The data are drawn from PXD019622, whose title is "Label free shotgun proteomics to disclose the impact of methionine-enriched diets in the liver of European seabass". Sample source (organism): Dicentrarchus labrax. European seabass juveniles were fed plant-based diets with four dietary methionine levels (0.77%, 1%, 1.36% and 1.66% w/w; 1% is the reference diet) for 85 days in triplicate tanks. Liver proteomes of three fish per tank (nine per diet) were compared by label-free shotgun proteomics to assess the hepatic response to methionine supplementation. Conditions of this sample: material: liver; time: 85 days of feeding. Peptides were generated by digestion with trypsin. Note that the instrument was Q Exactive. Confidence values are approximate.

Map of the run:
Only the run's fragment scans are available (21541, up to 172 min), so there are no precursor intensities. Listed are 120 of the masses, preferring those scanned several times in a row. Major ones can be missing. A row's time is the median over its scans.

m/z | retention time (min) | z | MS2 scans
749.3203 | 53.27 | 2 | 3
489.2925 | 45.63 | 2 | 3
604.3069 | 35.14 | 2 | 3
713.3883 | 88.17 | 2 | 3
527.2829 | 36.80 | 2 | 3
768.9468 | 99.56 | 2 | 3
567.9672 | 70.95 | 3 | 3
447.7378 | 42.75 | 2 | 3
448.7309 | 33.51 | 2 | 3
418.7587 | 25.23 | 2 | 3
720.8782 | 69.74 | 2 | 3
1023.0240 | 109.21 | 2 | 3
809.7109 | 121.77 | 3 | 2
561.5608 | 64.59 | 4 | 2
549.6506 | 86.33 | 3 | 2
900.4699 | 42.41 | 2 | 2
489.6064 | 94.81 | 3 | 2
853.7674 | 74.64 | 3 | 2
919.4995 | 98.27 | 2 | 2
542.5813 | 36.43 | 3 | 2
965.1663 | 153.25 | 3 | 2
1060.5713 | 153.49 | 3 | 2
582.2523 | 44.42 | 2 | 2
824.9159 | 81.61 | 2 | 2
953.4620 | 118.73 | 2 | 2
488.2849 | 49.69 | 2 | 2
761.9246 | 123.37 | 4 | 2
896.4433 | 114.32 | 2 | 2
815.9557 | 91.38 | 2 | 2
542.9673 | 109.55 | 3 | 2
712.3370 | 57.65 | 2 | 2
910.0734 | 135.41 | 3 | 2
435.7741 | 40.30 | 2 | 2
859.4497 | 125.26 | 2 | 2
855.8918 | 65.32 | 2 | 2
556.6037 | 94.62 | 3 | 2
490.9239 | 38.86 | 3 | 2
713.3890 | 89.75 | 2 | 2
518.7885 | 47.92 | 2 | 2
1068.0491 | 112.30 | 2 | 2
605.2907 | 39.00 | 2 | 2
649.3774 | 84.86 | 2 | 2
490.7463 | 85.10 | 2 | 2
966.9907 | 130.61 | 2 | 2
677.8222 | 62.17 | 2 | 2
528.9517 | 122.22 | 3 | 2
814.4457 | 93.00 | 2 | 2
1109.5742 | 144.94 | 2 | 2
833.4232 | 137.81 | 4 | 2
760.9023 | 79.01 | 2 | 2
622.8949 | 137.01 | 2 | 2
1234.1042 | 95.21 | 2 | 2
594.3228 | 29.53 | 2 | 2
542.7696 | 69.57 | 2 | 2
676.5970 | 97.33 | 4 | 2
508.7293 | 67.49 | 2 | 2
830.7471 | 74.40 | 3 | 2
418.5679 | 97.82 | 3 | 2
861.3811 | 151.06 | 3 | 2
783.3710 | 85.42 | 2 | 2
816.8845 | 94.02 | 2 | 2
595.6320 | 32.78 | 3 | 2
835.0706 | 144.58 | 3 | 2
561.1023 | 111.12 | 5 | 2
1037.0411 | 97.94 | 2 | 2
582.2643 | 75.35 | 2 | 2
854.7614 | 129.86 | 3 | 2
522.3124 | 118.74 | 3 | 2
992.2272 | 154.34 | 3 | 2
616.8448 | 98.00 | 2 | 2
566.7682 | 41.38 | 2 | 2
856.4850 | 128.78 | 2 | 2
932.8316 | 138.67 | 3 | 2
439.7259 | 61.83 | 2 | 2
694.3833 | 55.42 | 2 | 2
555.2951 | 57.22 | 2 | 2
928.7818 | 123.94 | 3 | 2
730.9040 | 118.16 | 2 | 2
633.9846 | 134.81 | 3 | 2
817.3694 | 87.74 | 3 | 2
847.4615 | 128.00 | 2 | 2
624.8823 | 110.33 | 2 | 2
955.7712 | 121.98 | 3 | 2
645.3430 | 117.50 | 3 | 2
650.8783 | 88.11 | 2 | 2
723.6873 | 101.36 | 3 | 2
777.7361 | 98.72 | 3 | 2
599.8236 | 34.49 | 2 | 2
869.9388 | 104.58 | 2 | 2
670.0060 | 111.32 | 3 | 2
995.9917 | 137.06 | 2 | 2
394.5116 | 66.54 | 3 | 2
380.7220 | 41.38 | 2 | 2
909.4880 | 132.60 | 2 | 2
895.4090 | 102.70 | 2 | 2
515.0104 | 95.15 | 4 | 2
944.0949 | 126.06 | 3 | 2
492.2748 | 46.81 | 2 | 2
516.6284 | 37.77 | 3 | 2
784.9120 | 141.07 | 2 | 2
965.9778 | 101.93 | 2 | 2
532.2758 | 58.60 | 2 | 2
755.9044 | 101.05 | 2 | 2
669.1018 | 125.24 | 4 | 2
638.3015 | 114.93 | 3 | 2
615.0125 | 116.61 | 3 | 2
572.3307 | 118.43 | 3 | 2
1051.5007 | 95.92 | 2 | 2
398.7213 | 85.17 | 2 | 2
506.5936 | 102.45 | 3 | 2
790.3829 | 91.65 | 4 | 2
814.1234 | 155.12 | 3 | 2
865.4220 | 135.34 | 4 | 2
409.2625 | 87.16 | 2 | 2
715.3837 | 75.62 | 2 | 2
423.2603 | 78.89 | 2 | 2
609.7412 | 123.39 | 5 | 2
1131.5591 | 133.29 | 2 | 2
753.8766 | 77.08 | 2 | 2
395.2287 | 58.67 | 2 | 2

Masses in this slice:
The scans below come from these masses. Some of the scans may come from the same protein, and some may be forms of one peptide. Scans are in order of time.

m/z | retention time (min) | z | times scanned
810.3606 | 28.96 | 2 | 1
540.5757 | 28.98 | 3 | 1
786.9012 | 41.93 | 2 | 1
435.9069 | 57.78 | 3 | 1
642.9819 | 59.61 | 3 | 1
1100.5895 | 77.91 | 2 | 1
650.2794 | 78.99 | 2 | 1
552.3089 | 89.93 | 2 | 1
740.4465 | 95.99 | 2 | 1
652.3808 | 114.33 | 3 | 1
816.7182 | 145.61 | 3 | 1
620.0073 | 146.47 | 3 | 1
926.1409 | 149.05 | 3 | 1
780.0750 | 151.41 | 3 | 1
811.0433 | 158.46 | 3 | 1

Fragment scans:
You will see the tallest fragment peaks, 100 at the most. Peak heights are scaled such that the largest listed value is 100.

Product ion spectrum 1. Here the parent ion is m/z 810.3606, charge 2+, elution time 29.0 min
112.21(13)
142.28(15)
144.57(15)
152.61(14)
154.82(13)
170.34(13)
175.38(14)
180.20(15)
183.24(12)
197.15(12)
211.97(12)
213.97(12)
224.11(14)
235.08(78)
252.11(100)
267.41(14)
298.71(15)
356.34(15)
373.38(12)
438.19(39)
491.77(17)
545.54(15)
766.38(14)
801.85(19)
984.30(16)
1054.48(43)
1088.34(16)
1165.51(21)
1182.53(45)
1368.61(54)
Best candidate: NHWQC[Carbamidomethyl]QYSNNIR (prob. 0.90)
Protein: E1 ubiquitin-activating enzyme (A0A8C4HKC1)
What each peak is:
a2	224.11
b2-NH3	235.08
b2	252.11
b3	438.19
y6	766.38
parent-NH3^2	801.85
y8	1054.48
y9-NH3	1165.51
y9	1182.53
y10	1368.61

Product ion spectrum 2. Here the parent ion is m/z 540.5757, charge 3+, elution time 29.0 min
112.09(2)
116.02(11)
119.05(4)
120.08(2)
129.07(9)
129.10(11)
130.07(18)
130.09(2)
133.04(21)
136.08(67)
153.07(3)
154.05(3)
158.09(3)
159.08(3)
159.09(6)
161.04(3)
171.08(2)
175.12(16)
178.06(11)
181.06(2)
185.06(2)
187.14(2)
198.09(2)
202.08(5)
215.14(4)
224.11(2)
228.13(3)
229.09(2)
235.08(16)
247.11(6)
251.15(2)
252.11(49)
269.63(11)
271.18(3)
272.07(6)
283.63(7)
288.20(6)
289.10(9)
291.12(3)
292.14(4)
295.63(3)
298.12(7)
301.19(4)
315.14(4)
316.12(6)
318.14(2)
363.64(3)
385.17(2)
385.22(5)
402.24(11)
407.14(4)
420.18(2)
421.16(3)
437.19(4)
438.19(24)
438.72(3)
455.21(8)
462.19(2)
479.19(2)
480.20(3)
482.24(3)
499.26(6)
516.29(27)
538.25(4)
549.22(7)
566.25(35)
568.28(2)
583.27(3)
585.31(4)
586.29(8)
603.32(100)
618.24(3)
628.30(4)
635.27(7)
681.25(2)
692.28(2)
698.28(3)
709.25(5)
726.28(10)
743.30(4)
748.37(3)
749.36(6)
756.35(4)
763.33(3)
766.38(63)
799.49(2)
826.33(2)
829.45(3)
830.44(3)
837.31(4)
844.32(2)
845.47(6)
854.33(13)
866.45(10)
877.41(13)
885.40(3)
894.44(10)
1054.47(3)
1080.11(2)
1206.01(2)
The same neutral mass as scan 1, in a different charge state and at about the same time. Recurring here: that scan's b2, b3, y6 and y8.
Best candidate: NHWQC[Carbamidomethyl]QYSNNIR (prob. 0.99)
Protein: E1 ubiquitin-activating enzyme (A0A8C4HKC1)
What each peak is:
Imm-R-NH3	112.09
Imm-C(cam)	133.04
Imm-Y	136.08
y1-NH3	158.09
Imm-W	159.09
y1	175.12
int(SN)	202.08
a2	224.11
int(NI)	228.13
int(NN)	229.09
b2-NH3	235.08
b2	252.11
y2-NH3	271.18
b4^2	283.63
y2	288.20
int(QC[Carbamidomethyl])	289.10
int(WQ)	315.14
int(SNN)	316.12
b5^2	363.64
y3-NH3	385.22
y3	402.24
b3-H2O	420.18
b3-NH3	421.16
b3	438.19
y7-H2O^2	438.72
int(YSNN)	479.19
y4-NH3	499.26
y4	516.29
a4	538.25
b4-NH3	549.22
b4	566.25
y5-H2O	585.31
y5-NH3	586.29
y5	603.32
a5	698.28
b5-NH3	709.25
b5	726.28
y6-H2O	748.37
y6-NH3	749.36
y6	766.38
b6-NH3	837.31
b6	854.33
y7-NH3	877.41
y7	894.44
y8	1054.47

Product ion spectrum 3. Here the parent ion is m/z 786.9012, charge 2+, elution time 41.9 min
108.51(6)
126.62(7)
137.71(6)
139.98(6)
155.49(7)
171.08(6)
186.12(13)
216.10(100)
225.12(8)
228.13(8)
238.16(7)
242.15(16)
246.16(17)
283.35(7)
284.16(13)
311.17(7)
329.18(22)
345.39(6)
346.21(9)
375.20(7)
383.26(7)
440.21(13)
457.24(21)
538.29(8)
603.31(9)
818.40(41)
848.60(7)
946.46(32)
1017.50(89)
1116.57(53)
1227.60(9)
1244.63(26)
Best candidate: TNIQVAQSQVEEAR (prob. 0.99)
Protein: Direct IAP-binding protein with low pI (LOC127362293, A0A8P4G9I4)
What each peak is:
b2	216.10
int(NI)	228.13
int(IQ)	242.15
y2	246.16
b3-H2O	311.17
b3	329.18
y3	375.20
b4-NH3	440.21
b4	457.24
y5	603.31
y7	818.40
y8	946.46
y9	1017.50
y10	1116.57
y11-NH3	1227.60
y11	1244.63

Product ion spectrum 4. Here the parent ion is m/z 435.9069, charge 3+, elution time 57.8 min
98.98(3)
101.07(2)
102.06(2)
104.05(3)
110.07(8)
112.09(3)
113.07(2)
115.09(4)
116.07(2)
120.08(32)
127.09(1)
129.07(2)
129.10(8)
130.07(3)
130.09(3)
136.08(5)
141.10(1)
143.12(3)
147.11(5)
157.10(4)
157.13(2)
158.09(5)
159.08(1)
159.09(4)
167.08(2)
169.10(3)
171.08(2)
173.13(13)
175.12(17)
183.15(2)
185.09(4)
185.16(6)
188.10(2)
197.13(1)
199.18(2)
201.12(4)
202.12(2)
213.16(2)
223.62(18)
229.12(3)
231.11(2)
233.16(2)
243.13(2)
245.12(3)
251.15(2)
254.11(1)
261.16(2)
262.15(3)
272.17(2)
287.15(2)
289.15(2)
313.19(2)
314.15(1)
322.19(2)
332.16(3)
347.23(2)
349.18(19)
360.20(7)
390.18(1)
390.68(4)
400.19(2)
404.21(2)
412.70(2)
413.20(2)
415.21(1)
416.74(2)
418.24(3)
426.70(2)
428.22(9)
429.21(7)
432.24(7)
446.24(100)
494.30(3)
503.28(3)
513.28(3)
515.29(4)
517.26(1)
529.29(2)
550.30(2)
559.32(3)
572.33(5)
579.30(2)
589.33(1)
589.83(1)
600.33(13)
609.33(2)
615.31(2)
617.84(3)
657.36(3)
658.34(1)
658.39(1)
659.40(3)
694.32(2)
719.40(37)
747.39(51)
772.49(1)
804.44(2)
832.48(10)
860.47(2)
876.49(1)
Best candidate: [Acetyl]-VSAHRPGLPSSR (prob. 0.99)
Protein: Zinc finger, SWIM-type containing 5 (zswim5, A0A8C4GU85)
What each peak is:
Imm-H	110.07
Imm-R-NH3	112.09
int(PS-CO)	157.10
y1-NH3	158.09
int(SA)	159.08
int(PS-H2O)	167.08
y1	175.12
int(PS)	185.09
a2	201.12
y4^2	223.62
b2	229.12
y2-NH3	245.12
y2	262.15
y3-NH3	332.16
y3	349.18
y4-H2O	428.22
y4-NH3	429.21
y4	446.24
y5	559.32
a7	719.40
b7	747.39
a8	832.48
b8	860.47

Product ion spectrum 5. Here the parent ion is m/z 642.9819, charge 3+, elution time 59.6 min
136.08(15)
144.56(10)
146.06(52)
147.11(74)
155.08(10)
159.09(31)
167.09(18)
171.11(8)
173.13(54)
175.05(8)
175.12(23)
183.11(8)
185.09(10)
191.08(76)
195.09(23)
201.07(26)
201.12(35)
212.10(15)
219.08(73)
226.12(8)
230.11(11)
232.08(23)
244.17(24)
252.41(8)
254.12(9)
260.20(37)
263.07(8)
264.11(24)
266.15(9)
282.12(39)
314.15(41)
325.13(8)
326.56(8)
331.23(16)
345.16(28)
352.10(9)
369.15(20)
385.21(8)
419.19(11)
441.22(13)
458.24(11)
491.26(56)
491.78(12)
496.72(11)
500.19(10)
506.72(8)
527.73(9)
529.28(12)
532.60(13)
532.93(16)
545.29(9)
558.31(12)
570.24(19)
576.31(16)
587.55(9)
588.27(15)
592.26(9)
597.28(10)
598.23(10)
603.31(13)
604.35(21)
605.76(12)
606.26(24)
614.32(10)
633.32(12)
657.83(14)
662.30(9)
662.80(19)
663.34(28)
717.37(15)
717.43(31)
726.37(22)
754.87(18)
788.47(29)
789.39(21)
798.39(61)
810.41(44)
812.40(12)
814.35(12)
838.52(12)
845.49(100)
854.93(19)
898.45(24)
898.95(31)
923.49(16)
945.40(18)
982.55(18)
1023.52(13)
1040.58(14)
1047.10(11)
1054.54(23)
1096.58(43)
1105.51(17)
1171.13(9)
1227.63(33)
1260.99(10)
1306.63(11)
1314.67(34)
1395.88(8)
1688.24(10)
Best candidate: MSISGHSMGGHGALIC[Carbamidomethyl]ALK (prob. 0.99)
Protein: S-formylglutathione hydrolase (esd, A0A8P4K8E5)
What each peak is:
y1	147.11
int(GH-CO)	167.09
int(SI-CO)	173.13
int(SI-H2O)	183.11
a2	191.08
int(GH)	195.09
b2-H2O	201.07
int(SI)	201.12
b2	219.08
int(C[Carbamidomethyl]A)	232.08
y2	260.20
int(SGH-H2O)	264.11
int(SGH)	282.12
b3-H2O	314.15
y3	331.23
int(IC[Carbamidomethyl]A)	345.16
int(SGHS)	369.15
b4	419.19
int(ALIC[Carbamidomethyl])	458.24
y4	491.26
y9^2	491.78
y16^3	532.60
y16^3 13C	532.93
b12^2	570.24
y5	604.35
b13^2	605.76
y12^2	614.32
y13^2	657.83
b14^2	662.30
y14-H2O^2	717.37
y6	717.43
y14^2	726.37
y15^2	754.87
y7	788.47
y16-H2O^2	789.39
y16^2	798.39
y8	845.49
y17^2	854.93
y18^2	898.45
y18^2 13C	898.95
b10	945.40
y9	982.55
y11	1096.58
y12	1227.63
y13	1314.67

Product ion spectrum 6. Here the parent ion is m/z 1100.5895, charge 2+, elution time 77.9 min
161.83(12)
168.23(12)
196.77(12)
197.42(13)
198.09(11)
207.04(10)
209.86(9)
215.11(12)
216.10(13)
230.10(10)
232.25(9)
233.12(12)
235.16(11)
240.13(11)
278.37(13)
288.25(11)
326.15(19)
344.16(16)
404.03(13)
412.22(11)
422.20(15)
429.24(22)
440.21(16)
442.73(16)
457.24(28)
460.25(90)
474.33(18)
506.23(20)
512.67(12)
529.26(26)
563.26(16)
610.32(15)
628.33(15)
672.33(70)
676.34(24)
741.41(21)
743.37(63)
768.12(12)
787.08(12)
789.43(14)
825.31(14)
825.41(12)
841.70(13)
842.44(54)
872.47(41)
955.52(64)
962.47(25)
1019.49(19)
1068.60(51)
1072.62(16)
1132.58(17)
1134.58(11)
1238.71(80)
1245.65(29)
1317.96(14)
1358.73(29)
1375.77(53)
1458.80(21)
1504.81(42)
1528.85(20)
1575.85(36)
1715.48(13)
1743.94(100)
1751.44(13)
Best candidate: AGSQLPAAEHGIIIVAPDTSPR (prob. 0.99)
Protein: S-formylglutathione hydrolase (esd, A0A8P4K8E5)
What each peak is:
b3-H2O	198.09
b3	216.10
int(PAA)	240.13
b4-H2O	326.15
b4	344.16
a5	429.24
b5-NH3	440.21
b5	457.24
y4	460.25
int(PAAEH)	506.23
int(PAAEHG)	563.26
y6	672.33
y7	743.37
b9	825.41
y8	842.44
y17^2	872.47
y9	955.52
b10	962.47
b11	1019.49
y10	1068.60
b12	1132.58
y12	1238.71
b13	1245.65
b14	1358.73
y13	1375.77
y14	1504.81
b16	1528.85
y15	1575.85
y17	1743.94

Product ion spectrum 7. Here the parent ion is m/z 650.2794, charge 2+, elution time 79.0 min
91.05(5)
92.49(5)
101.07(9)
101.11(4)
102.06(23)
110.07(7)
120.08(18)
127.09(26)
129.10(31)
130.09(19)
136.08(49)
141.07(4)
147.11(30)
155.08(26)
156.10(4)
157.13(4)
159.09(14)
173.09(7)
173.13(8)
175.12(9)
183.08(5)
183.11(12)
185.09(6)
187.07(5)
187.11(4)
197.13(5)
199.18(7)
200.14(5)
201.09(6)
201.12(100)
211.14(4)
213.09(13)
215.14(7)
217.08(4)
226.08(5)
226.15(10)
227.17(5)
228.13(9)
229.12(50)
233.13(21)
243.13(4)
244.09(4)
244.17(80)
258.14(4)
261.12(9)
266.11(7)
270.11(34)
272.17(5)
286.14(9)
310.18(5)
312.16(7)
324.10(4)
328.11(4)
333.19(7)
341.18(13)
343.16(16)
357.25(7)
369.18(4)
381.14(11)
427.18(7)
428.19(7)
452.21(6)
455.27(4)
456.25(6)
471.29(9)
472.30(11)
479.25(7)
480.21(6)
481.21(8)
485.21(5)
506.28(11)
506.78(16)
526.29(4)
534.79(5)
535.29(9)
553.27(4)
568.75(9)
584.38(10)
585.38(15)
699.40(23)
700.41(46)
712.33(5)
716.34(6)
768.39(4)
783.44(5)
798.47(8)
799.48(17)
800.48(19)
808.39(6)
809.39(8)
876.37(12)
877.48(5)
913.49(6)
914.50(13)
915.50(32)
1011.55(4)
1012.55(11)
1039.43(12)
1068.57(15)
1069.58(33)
Best candidate: YPYC[Carbamidomethyl]YGYWK (prob. 0.99)
Protein: Pre-mRNA-processing factor 39 (prpf39, A0A8C4D8E8)
What each peak is:
Imm-K	101.11
y1-H2O	129.10
y1-NH3	130.09
Imm-Y	136.08
y1	147.11
Imm-W	159.09
a2	233.13
b2	261.12
y2	333.19
y4	553.27
y8^2	568.75
y5	716.34
y6	876.37
y7	1039.43

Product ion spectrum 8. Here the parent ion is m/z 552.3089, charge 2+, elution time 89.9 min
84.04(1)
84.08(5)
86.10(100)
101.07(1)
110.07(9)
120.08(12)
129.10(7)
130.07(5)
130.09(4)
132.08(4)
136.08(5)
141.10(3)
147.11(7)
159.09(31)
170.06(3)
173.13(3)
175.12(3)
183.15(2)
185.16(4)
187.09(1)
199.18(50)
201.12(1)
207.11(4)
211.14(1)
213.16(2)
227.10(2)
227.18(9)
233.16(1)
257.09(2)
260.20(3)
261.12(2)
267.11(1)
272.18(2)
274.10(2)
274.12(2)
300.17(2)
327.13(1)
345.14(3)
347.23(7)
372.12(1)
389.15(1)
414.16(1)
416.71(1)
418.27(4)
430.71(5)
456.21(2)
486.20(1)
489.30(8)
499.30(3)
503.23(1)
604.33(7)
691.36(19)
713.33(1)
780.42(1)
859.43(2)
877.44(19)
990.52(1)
Best candidate: LLWSDAASLK (prob. 0.80) or LLWSDAASIK (prob. 0.20)
Leucine and isoleucine cannot be told apart here.
Protein: Inter-alpha-trypsin inhibitor heavy chain H3 (ITIH3, E6ZFW4)
What each peak is under the best match:
Imm-K-NH3	84.08
Imm-L/I	86.10
y1-H2O	129.10
y1-NH3	130.09
y1	147.11
Imm-W	159.09
int(SL-CO)	173.13
a2	199.18
int(SL)	201.12
b2	227.18
y2	260.20
int(LW-CO)	272.18
int(SDA)	274.10
int(WS)	274.12
int(LW)	300.17
int(SDAA)	345.14
y3	347.23
int(WSD)	389.15
y4	418.27
y8-NH3^2	430.71
y5	489.30
y6	604.33
y7	691.36
y8-H2O	859.43
y8	877.44
y9	990.52

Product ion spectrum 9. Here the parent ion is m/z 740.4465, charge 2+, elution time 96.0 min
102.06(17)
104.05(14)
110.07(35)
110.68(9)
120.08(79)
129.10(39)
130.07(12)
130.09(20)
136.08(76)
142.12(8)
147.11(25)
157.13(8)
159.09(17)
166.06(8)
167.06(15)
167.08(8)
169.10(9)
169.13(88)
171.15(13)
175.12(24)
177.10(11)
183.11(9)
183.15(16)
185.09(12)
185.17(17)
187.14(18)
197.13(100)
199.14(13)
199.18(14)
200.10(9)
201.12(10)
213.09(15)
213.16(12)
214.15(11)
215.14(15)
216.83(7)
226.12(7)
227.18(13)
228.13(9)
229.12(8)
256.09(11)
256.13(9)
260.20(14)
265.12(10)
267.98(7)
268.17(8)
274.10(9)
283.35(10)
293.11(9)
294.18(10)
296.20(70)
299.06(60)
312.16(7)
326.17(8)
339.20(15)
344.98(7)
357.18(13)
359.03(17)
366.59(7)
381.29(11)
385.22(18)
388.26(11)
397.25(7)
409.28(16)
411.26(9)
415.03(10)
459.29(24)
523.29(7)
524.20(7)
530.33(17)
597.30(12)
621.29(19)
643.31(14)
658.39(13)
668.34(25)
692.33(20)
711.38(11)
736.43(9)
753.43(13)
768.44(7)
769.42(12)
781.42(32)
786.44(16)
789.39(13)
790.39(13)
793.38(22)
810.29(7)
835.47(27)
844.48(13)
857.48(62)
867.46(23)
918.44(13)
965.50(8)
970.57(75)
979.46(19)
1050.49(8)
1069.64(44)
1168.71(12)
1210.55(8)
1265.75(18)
Best candidate: LTPVVLAQQAAQLK (prob. 0.99)
Protein: Dynactin subunit 2 (DCTN2, E6ZF86)
What each peak is:
y1-H2O	129.10
y1-NH3	130.09
y1	147.11
a2	187.14
b2-H2O	197.13
b2	215.14
y2	260.20
b3-H2O	294.18
int(PVV)	296.20
y3	388.26
int(TPVV)	397.25
int(PVVL)	409.28
b4	411.26
y4	459.29
y5	530.33
y6	658.39
y7-NH3	769.42
y7	786.44
y8	857.48
y9	970.57
y10	1069.64
y11	1168.71
y12	1265.75

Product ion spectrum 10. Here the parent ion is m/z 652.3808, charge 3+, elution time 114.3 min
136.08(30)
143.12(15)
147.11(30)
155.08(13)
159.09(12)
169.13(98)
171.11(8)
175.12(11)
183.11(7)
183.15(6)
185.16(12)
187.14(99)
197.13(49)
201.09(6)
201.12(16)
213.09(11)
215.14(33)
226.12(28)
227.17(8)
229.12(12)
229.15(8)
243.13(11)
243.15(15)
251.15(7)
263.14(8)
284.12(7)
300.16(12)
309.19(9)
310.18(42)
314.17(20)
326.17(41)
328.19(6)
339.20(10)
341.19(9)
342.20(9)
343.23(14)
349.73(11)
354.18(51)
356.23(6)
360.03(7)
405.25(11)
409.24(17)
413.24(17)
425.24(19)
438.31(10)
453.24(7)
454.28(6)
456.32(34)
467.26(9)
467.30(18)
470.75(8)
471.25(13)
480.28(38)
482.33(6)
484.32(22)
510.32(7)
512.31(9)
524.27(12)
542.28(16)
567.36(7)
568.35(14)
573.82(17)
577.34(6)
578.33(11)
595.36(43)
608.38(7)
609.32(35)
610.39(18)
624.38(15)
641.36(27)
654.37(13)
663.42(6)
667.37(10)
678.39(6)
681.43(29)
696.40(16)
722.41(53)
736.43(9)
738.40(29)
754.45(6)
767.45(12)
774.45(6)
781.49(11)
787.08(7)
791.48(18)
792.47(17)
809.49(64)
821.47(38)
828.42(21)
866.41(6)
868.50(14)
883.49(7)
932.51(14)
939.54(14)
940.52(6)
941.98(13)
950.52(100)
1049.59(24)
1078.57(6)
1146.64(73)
Best candidate: TLKLPGAQPVEVLEAVYK (prob. 0.99)
Protein: E1 ubiquitin-activating enzyme (A0A8C4HKC1)
What each peak is:
Imm-Y	136.08
int(AV-CO)	143.12
y1	147.11
int(PG)	155.08
int(AV)	171.11
a2	187.14
b2-H2O	197.13
int(EA)	201.09
int(VE-CO)	201.12
b2	215.14
int(QP)	226.12
int(VE)	229.12
int(LE)	243.13
int(VY)	263.14
int(EAV)	300.16
y2	310.18
int(LEA)	314.17
int(PVE)	326.17
int(VEV)	328.19
int(LPGA)	339.20
int(EVL)	342.20
b3	343.23
int(PGAQ)	354.18
b8^2	405.25
y3	409.24
int(VLEA)	413.24
int(PVEV)	425.24
b4-H2O	438.31
b4	456.32
y4	480.28
y10^2	573.82
y5	609.32
b6	610.39
b7-H2O	663.42
int(PVEVLE)	667.37
b7	681.43
y6	722.41
a8	781.49
b8-H2O	791.48
b8	809.49
y7	821.47
y8-H2O	932.51
y8	950.52
y9	1049.59
y10	1146.64

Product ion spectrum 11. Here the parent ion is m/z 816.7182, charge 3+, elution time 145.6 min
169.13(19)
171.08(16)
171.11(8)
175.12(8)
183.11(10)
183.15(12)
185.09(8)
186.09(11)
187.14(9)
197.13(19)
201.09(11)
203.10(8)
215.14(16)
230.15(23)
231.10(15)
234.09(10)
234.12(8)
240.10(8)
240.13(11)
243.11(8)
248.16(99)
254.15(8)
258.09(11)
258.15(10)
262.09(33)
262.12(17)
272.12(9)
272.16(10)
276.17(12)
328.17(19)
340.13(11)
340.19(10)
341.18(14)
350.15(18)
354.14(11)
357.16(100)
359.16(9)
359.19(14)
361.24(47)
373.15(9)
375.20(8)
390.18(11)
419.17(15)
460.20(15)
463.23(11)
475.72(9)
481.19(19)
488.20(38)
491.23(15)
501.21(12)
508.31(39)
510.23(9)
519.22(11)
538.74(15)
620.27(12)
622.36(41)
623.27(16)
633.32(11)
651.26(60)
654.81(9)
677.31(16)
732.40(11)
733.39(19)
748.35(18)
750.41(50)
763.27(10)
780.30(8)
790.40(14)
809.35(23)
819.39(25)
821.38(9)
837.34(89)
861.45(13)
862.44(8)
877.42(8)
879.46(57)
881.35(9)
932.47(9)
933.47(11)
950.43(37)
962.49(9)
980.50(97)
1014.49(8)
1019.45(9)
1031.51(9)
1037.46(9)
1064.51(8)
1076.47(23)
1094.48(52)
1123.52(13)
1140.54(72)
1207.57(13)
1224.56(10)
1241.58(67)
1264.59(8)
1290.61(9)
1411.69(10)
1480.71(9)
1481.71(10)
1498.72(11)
Best candidate: C[Carbamidomethyl]PVMYWLSGLTC[Carbamidomethyl]TEQNFITK (prob. 0.95)
Protein: S-formylglutathione hydrolase (esd, A0A8P4K8E5)
What each peak is:
int(PV-CO)	169.13
int(GL)	171.11
int(LT-CO)	187.14
int(PV)	197.13
int(TE-CO)	203.10
int(LT)	215.14
y2-H2O	230.15
int(TE)	231.10
int(TC[Carbamidomethyl]-CO)	234.09
int(NF-CO)	234.12
int(LSG-H2O)	240.13
int(QN)	243.11
y2	248.16
int(GLT-H2O)	254.15
b2	258.09
int(LSG)	258.15
int(TC[Carbamidomethyl])	262.09
int(NF)	262.12
int(GLT)	272.16
int(PVM)	328.17
int(YW)	350.15
b3	357.16
int(TEQ)	359.16
int(SGLT)	359.19
y3	361.24
int(NFI)	375.20
int(QNF)	390.18
a4	460.20
int(YWL)	463.23
int(MYW)	481.19
b4	488.20
int(PVMY)	491.23
y4	508.31
int(EQNF)	519.22
y5	622.36
a5	623.27
b5	651.26
int(PVMYW)	677.31
y6-H2O	732.40
y6-NH3	733.39
y6	750.41
int(PVMYWL)	790.40
a6	809.35
b6	837.34
y7-H2O	861.45
y7-NH3	862.44
y7	879.46
b7	950.43
y8-H2O	962.49
y8	980.50
b8-H2O	1019.45
b8	1037.46
b9-H2O	1076.47
b9	1094.48
y9-NH3	1123.52
y9	1140.54
b10	1207.57
y10-NH3	1224.56
y10	1241.58
b11-H2O	1290.61
y12	1411.69
y13-H2O	1480.71
y13-H2O 13C	1481.71
y13	1498.72
Looks chimeric with: NAPSPAATSSLAIAEMIADEVETR (3+, m/z 815.40): y1 175.12, b2 186.09, y2 276.17, y5 633.32, y6 748.35, y7 819.39, y8 932.47

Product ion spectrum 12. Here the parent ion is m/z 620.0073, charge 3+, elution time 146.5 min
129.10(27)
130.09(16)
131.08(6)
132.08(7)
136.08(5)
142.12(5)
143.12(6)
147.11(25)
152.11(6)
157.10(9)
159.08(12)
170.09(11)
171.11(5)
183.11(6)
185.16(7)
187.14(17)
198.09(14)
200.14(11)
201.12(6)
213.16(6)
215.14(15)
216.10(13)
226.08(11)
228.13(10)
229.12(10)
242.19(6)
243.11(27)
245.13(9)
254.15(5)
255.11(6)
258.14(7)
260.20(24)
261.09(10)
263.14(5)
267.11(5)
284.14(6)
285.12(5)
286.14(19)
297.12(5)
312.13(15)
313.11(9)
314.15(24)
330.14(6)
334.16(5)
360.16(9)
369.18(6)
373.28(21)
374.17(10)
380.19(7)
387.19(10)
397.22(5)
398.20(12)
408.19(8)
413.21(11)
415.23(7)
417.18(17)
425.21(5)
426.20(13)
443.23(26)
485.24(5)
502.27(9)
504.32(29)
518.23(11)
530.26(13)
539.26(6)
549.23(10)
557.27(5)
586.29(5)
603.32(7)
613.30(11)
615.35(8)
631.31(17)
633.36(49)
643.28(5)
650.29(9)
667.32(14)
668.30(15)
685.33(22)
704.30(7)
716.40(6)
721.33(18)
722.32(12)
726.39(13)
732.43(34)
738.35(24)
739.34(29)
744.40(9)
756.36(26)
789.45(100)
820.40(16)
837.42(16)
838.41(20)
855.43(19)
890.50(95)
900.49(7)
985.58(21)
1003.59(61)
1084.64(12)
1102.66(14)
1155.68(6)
Best candidate: GGTNINQAVLTGVEMLLK (prob. 0.99)
Protein: a variant or close relative of Inter-alpha-trypsin inhibitor heavy chain H3 (ITIH3, E6ZFW4)
What each peak is:
y1-H2O	129.10
y1-NH3	130.09
int(GT-CO)	131.08
int(AV-CO)	143.12
y1	147.11
int(GV)	157.10
int(GT)	159.08
int(AV)	171.11
int(VL-CO)	185.16
y3^2	187.14
b3-H2O	198.09
int(NI-CO)	200.14
int(VE-CO)	201.12
int(VL)	213.16
int(LT)	215.14
b3	216.10
int(NI)	228.13
int(VE)	229.12
y2-H2O	242.19
int(NQ)	243.11
int(ML)	245.13
int(TGV)	258.14
y2	260.20
int(EM)	261.09
int(GVE)	286.14
b4-H2O	312.13
b4-NH3	313.11
int(NQA)	314.15
b4	330.14
int(VEM)	360.16
y3	373.28
int(EML)	374.17
int(TGVE)	387.19
int(NQAV)	413.21
a5	415.23
int(GVEM)	417.18
b5-H2O	425.21
b5-NH3	426.20
b5	443.23
y4	504.32
b6-H2O	539.26
b6	557.27
y5-H2O	615.35
y5	633.36
b7-H2O	667.32
b7-NH3	668.30
b7	685.33
y6	732.43
b8-H2O	738.35
b8-NH3	739.34
b8	756.36
y7	789.45
b9-H2O	837.42
b9-NH3	838.41
b9	855.43
y8	890.50
y9-H2O	985.58
y9	1003.59
y10-H2O	1084.64
y10	1102.66
y11-H2O	1155.68

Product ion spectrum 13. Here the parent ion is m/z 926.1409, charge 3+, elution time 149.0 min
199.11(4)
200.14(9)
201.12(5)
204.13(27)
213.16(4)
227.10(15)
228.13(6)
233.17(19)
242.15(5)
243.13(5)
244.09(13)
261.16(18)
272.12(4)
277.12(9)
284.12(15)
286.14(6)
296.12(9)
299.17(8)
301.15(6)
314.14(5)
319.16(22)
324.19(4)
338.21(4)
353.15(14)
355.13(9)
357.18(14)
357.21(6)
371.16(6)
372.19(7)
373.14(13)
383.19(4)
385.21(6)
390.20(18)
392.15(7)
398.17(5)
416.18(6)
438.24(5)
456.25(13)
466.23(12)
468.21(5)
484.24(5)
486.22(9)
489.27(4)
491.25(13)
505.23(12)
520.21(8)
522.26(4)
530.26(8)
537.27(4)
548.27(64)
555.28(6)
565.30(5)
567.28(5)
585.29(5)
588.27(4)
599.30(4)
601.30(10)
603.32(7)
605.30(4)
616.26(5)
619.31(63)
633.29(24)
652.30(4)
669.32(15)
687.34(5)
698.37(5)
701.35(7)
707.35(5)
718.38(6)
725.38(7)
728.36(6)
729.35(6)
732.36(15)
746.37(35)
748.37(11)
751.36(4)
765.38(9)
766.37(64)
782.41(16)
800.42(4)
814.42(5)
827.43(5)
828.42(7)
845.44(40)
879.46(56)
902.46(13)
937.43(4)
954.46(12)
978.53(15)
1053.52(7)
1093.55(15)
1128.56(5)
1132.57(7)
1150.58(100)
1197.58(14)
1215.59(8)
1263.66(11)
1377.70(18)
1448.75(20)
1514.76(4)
Best candidate: LFEDQIVGPESIANIGDVLFAGTADGK (prob. 0.99)
Protein: Adipocyte plasma membrane-associated protein (apmap, A0A8C4H7L1)
What each peak is:
int(PE-CO)	199.11
int(NI-CO)	200.14
int(SI)	201.12
y2	204.13
int(IV)	213.16
int(PE)	227.10
int(NI)	228.13
a2	233.17
int(QI)	242.15
int(DQ)	244.09
b2	261.16
int(GDV)	272.12
int(FE)	277.12
int(GPE)	284.12
int(IGD)	286.14
int(PES-H2O)	296.12
int(IAN)	299.17
y3-H2O	301.15
int(PES)	314.14
y3	319.16
int(EDQ-H2O)	355.13
int(DQI)	357.18
int(GPES)	371.16
b3-H2O	372.19
int(EDQ)	373.14
int(VGPE)	383.19
int(IGDV)	385.21
b3	390.20
int(FED)	392.15
int(DQIV)	456.25
int(EDQI)	486.22
y5	491.25
b4	505.23
int(FEDQ)	520.21
y6-H2O	530.26
y6	548.27
y12-NH3^2	567.28
y7-H2O	601.30
b5-NH3	616.26
y7	619.31
b5	633.29
a6	718.38
b6-H2O	728.36
b6-NH3	729.35
b6	746.37
y8-H2O	748.37
y8	766.37
b7-H2O	827.43
b7	845.44
y9	879.46
b8	902.46
y10	978.53
y11	1093.55
b10	1128.56
y12-H2O	1132.57
y12	1150.58
b11-H2O	1197.58
b11	1215.59
y13	1263.66
y14	1377.70
y15	1448.75

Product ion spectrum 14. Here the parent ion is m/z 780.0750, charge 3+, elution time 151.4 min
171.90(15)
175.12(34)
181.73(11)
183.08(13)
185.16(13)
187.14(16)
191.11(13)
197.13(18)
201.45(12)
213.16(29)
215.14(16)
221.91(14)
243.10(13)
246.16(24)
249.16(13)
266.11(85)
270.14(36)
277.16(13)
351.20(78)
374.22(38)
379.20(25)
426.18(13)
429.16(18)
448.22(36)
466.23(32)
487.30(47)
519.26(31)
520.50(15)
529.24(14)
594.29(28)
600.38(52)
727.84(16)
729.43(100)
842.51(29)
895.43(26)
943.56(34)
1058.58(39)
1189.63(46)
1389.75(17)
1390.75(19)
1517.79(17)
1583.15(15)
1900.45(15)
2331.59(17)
Best candidate: [Gln->pyro-Glu]-QGPLSAGVQGASLMDTIELLQAR (prob. 0.99)
Protein: Dynactin subunit 2 (DCTN2, E6ZF86)
What each peak is:
y1	175.12
int(TI-CO)	187.14
int(TI-H2O)	197.13
int(TI)	215.14
y2	246.16
b3	266.11
a4	351.20
y3	374.22
b4	379.20
b5-H2O	448.22
b5	466.23
y4	487.30
b6-H2O	519.26
b7	594.29
y5	600.38
y6	729.43
y7	842.51
y8	943.56
y9	1058.58
y10	1189.63
y14	1517.79

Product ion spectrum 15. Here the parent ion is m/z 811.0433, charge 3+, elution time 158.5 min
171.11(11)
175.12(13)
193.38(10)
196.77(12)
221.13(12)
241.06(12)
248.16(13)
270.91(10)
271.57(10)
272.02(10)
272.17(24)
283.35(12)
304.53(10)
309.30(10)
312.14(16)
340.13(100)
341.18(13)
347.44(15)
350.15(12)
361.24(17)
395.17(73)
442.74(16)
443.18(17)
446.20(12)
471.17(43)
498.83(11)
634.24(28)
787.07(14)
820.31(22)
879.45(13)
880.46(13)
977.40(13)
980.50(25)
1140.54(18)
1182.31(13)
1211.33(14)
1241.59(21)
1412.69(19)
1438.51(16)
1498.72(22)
Against scan 11, the neutral mass is about 17.02 Da lighter. Shared peaks include scan 11's y2, y3, y7, y8, y9, y10 and y13. Shifted by that mass: that scan's b2 to 241.06, b3 to 340.13, b4 to 471.17, b5 to 634.24, b6 to 820.31.
Best candidate: C[Pyro-carbamidomethyl]PVMYWLSGLTC[Carbamidomethyl]TEQNFITK (prob. 0.75)
Protein: S-formylglutathione hydrolase (esd, A0A8P4K8E5), if the peptide is right
What each peak is:
int(GL)	171.11
b2	241.06
y2	248.16
a3	312.14
b3	340.13
int(YW)	350.15
y3	361.24
a4	443.18
b4	471.17
b5	634.24
b6	820.31
y7	879.45
y7 13C	880.46
y8	980.50
y9	1140.54
y10	1241.59
y13	1498.72

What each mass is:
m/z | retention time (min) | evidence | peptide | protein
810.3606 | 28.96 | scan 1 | NHWQC[Carbamidomethyl]QYSNNIR | E1 ubiquitin-activating enzyme (A0A8C4HKC1)
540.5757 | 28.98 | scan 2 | NHWQC[Carbamidomethyl]QYSNNIR | E1 ubiquitin-activating enzyme (A0A8C4HKC1)
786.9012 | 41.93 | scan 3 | TNIQVAQSQVEEAR | Direct IAP-binding protein with low pI (A0A8P4G9I4)
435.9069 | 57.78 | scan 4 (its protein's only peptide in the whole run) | [Acetyl]-VSAHRPGLPSSR | zswim5 (rests on one peptide)
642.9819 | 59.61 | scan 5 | MSISGHSMGGHGALIC[Carbamidomethyl]ALK | esd
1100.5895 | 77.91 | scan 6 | AGSQLPAAEHGIIIVAPDTSPR | esd
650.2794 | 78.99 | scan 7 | YPYC[Carbamidomethyl]YGYWK | prpf39
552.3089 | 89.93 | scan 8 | LLWSDAASLK (I or L uncertain) | ITIH3
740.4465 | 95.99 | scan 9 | LTPVVLAQQAAQLK | DCTN2
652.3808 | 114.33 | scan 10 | TLKLPGAQPVEVLEAVYK | E1 ubiquitin-activating enzyme (A0A8C4HKC1)
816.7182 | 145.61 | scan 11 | C[Carbamidomethyl]PVMYWLSGLTC[Carbamidomethyl]TEQNFITK | esd
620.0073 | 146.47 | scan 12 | GGTNINQAVLTGVEMLLK | a variant or close relative of ITIH3
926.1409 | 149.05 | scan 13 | LFEDQIVGPESIANIGDVLFAGTADGK | apmap
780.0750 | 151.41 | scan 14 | [Gln->pyro-Glu]-QGPLSAGVQGASLMDTIELLQAR | DCTN2
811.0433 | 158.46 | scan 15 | C[Pyro-carbamidomethyl]PVMYWLSGLTC[Carbamidomethyl]TEQNFITK (uncertain) | esd, if the peptide is right

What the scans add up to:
- Scans 1, 2 and 10: 2 peptides of E1 ubiquitin-activating enzyme (A0A8C4HKC1). These scans cover residues 702-719 and 738-749 of its 1083 residues.
- Scans 5, 6 and 11: 3 peptides of S-formylglutathione hydrolase (esd, A0A8P4K8E5). These scans cover residues 57-98 and 155-173 of its 294 residues. Scan 15 may belong here too.
- Scans 8 and 12: 2 peptides of Inter-alpha-trypsin inhibitor heavy chain H3 (ITIH3, E6ZFW4) or of its close relatives.
- Scans 9 and 14: 2 peptides of Dynactin subunit 2 (DCTN2, E6ZF86). These scans cover residues 133-146 and 248-270 of its 404 residues.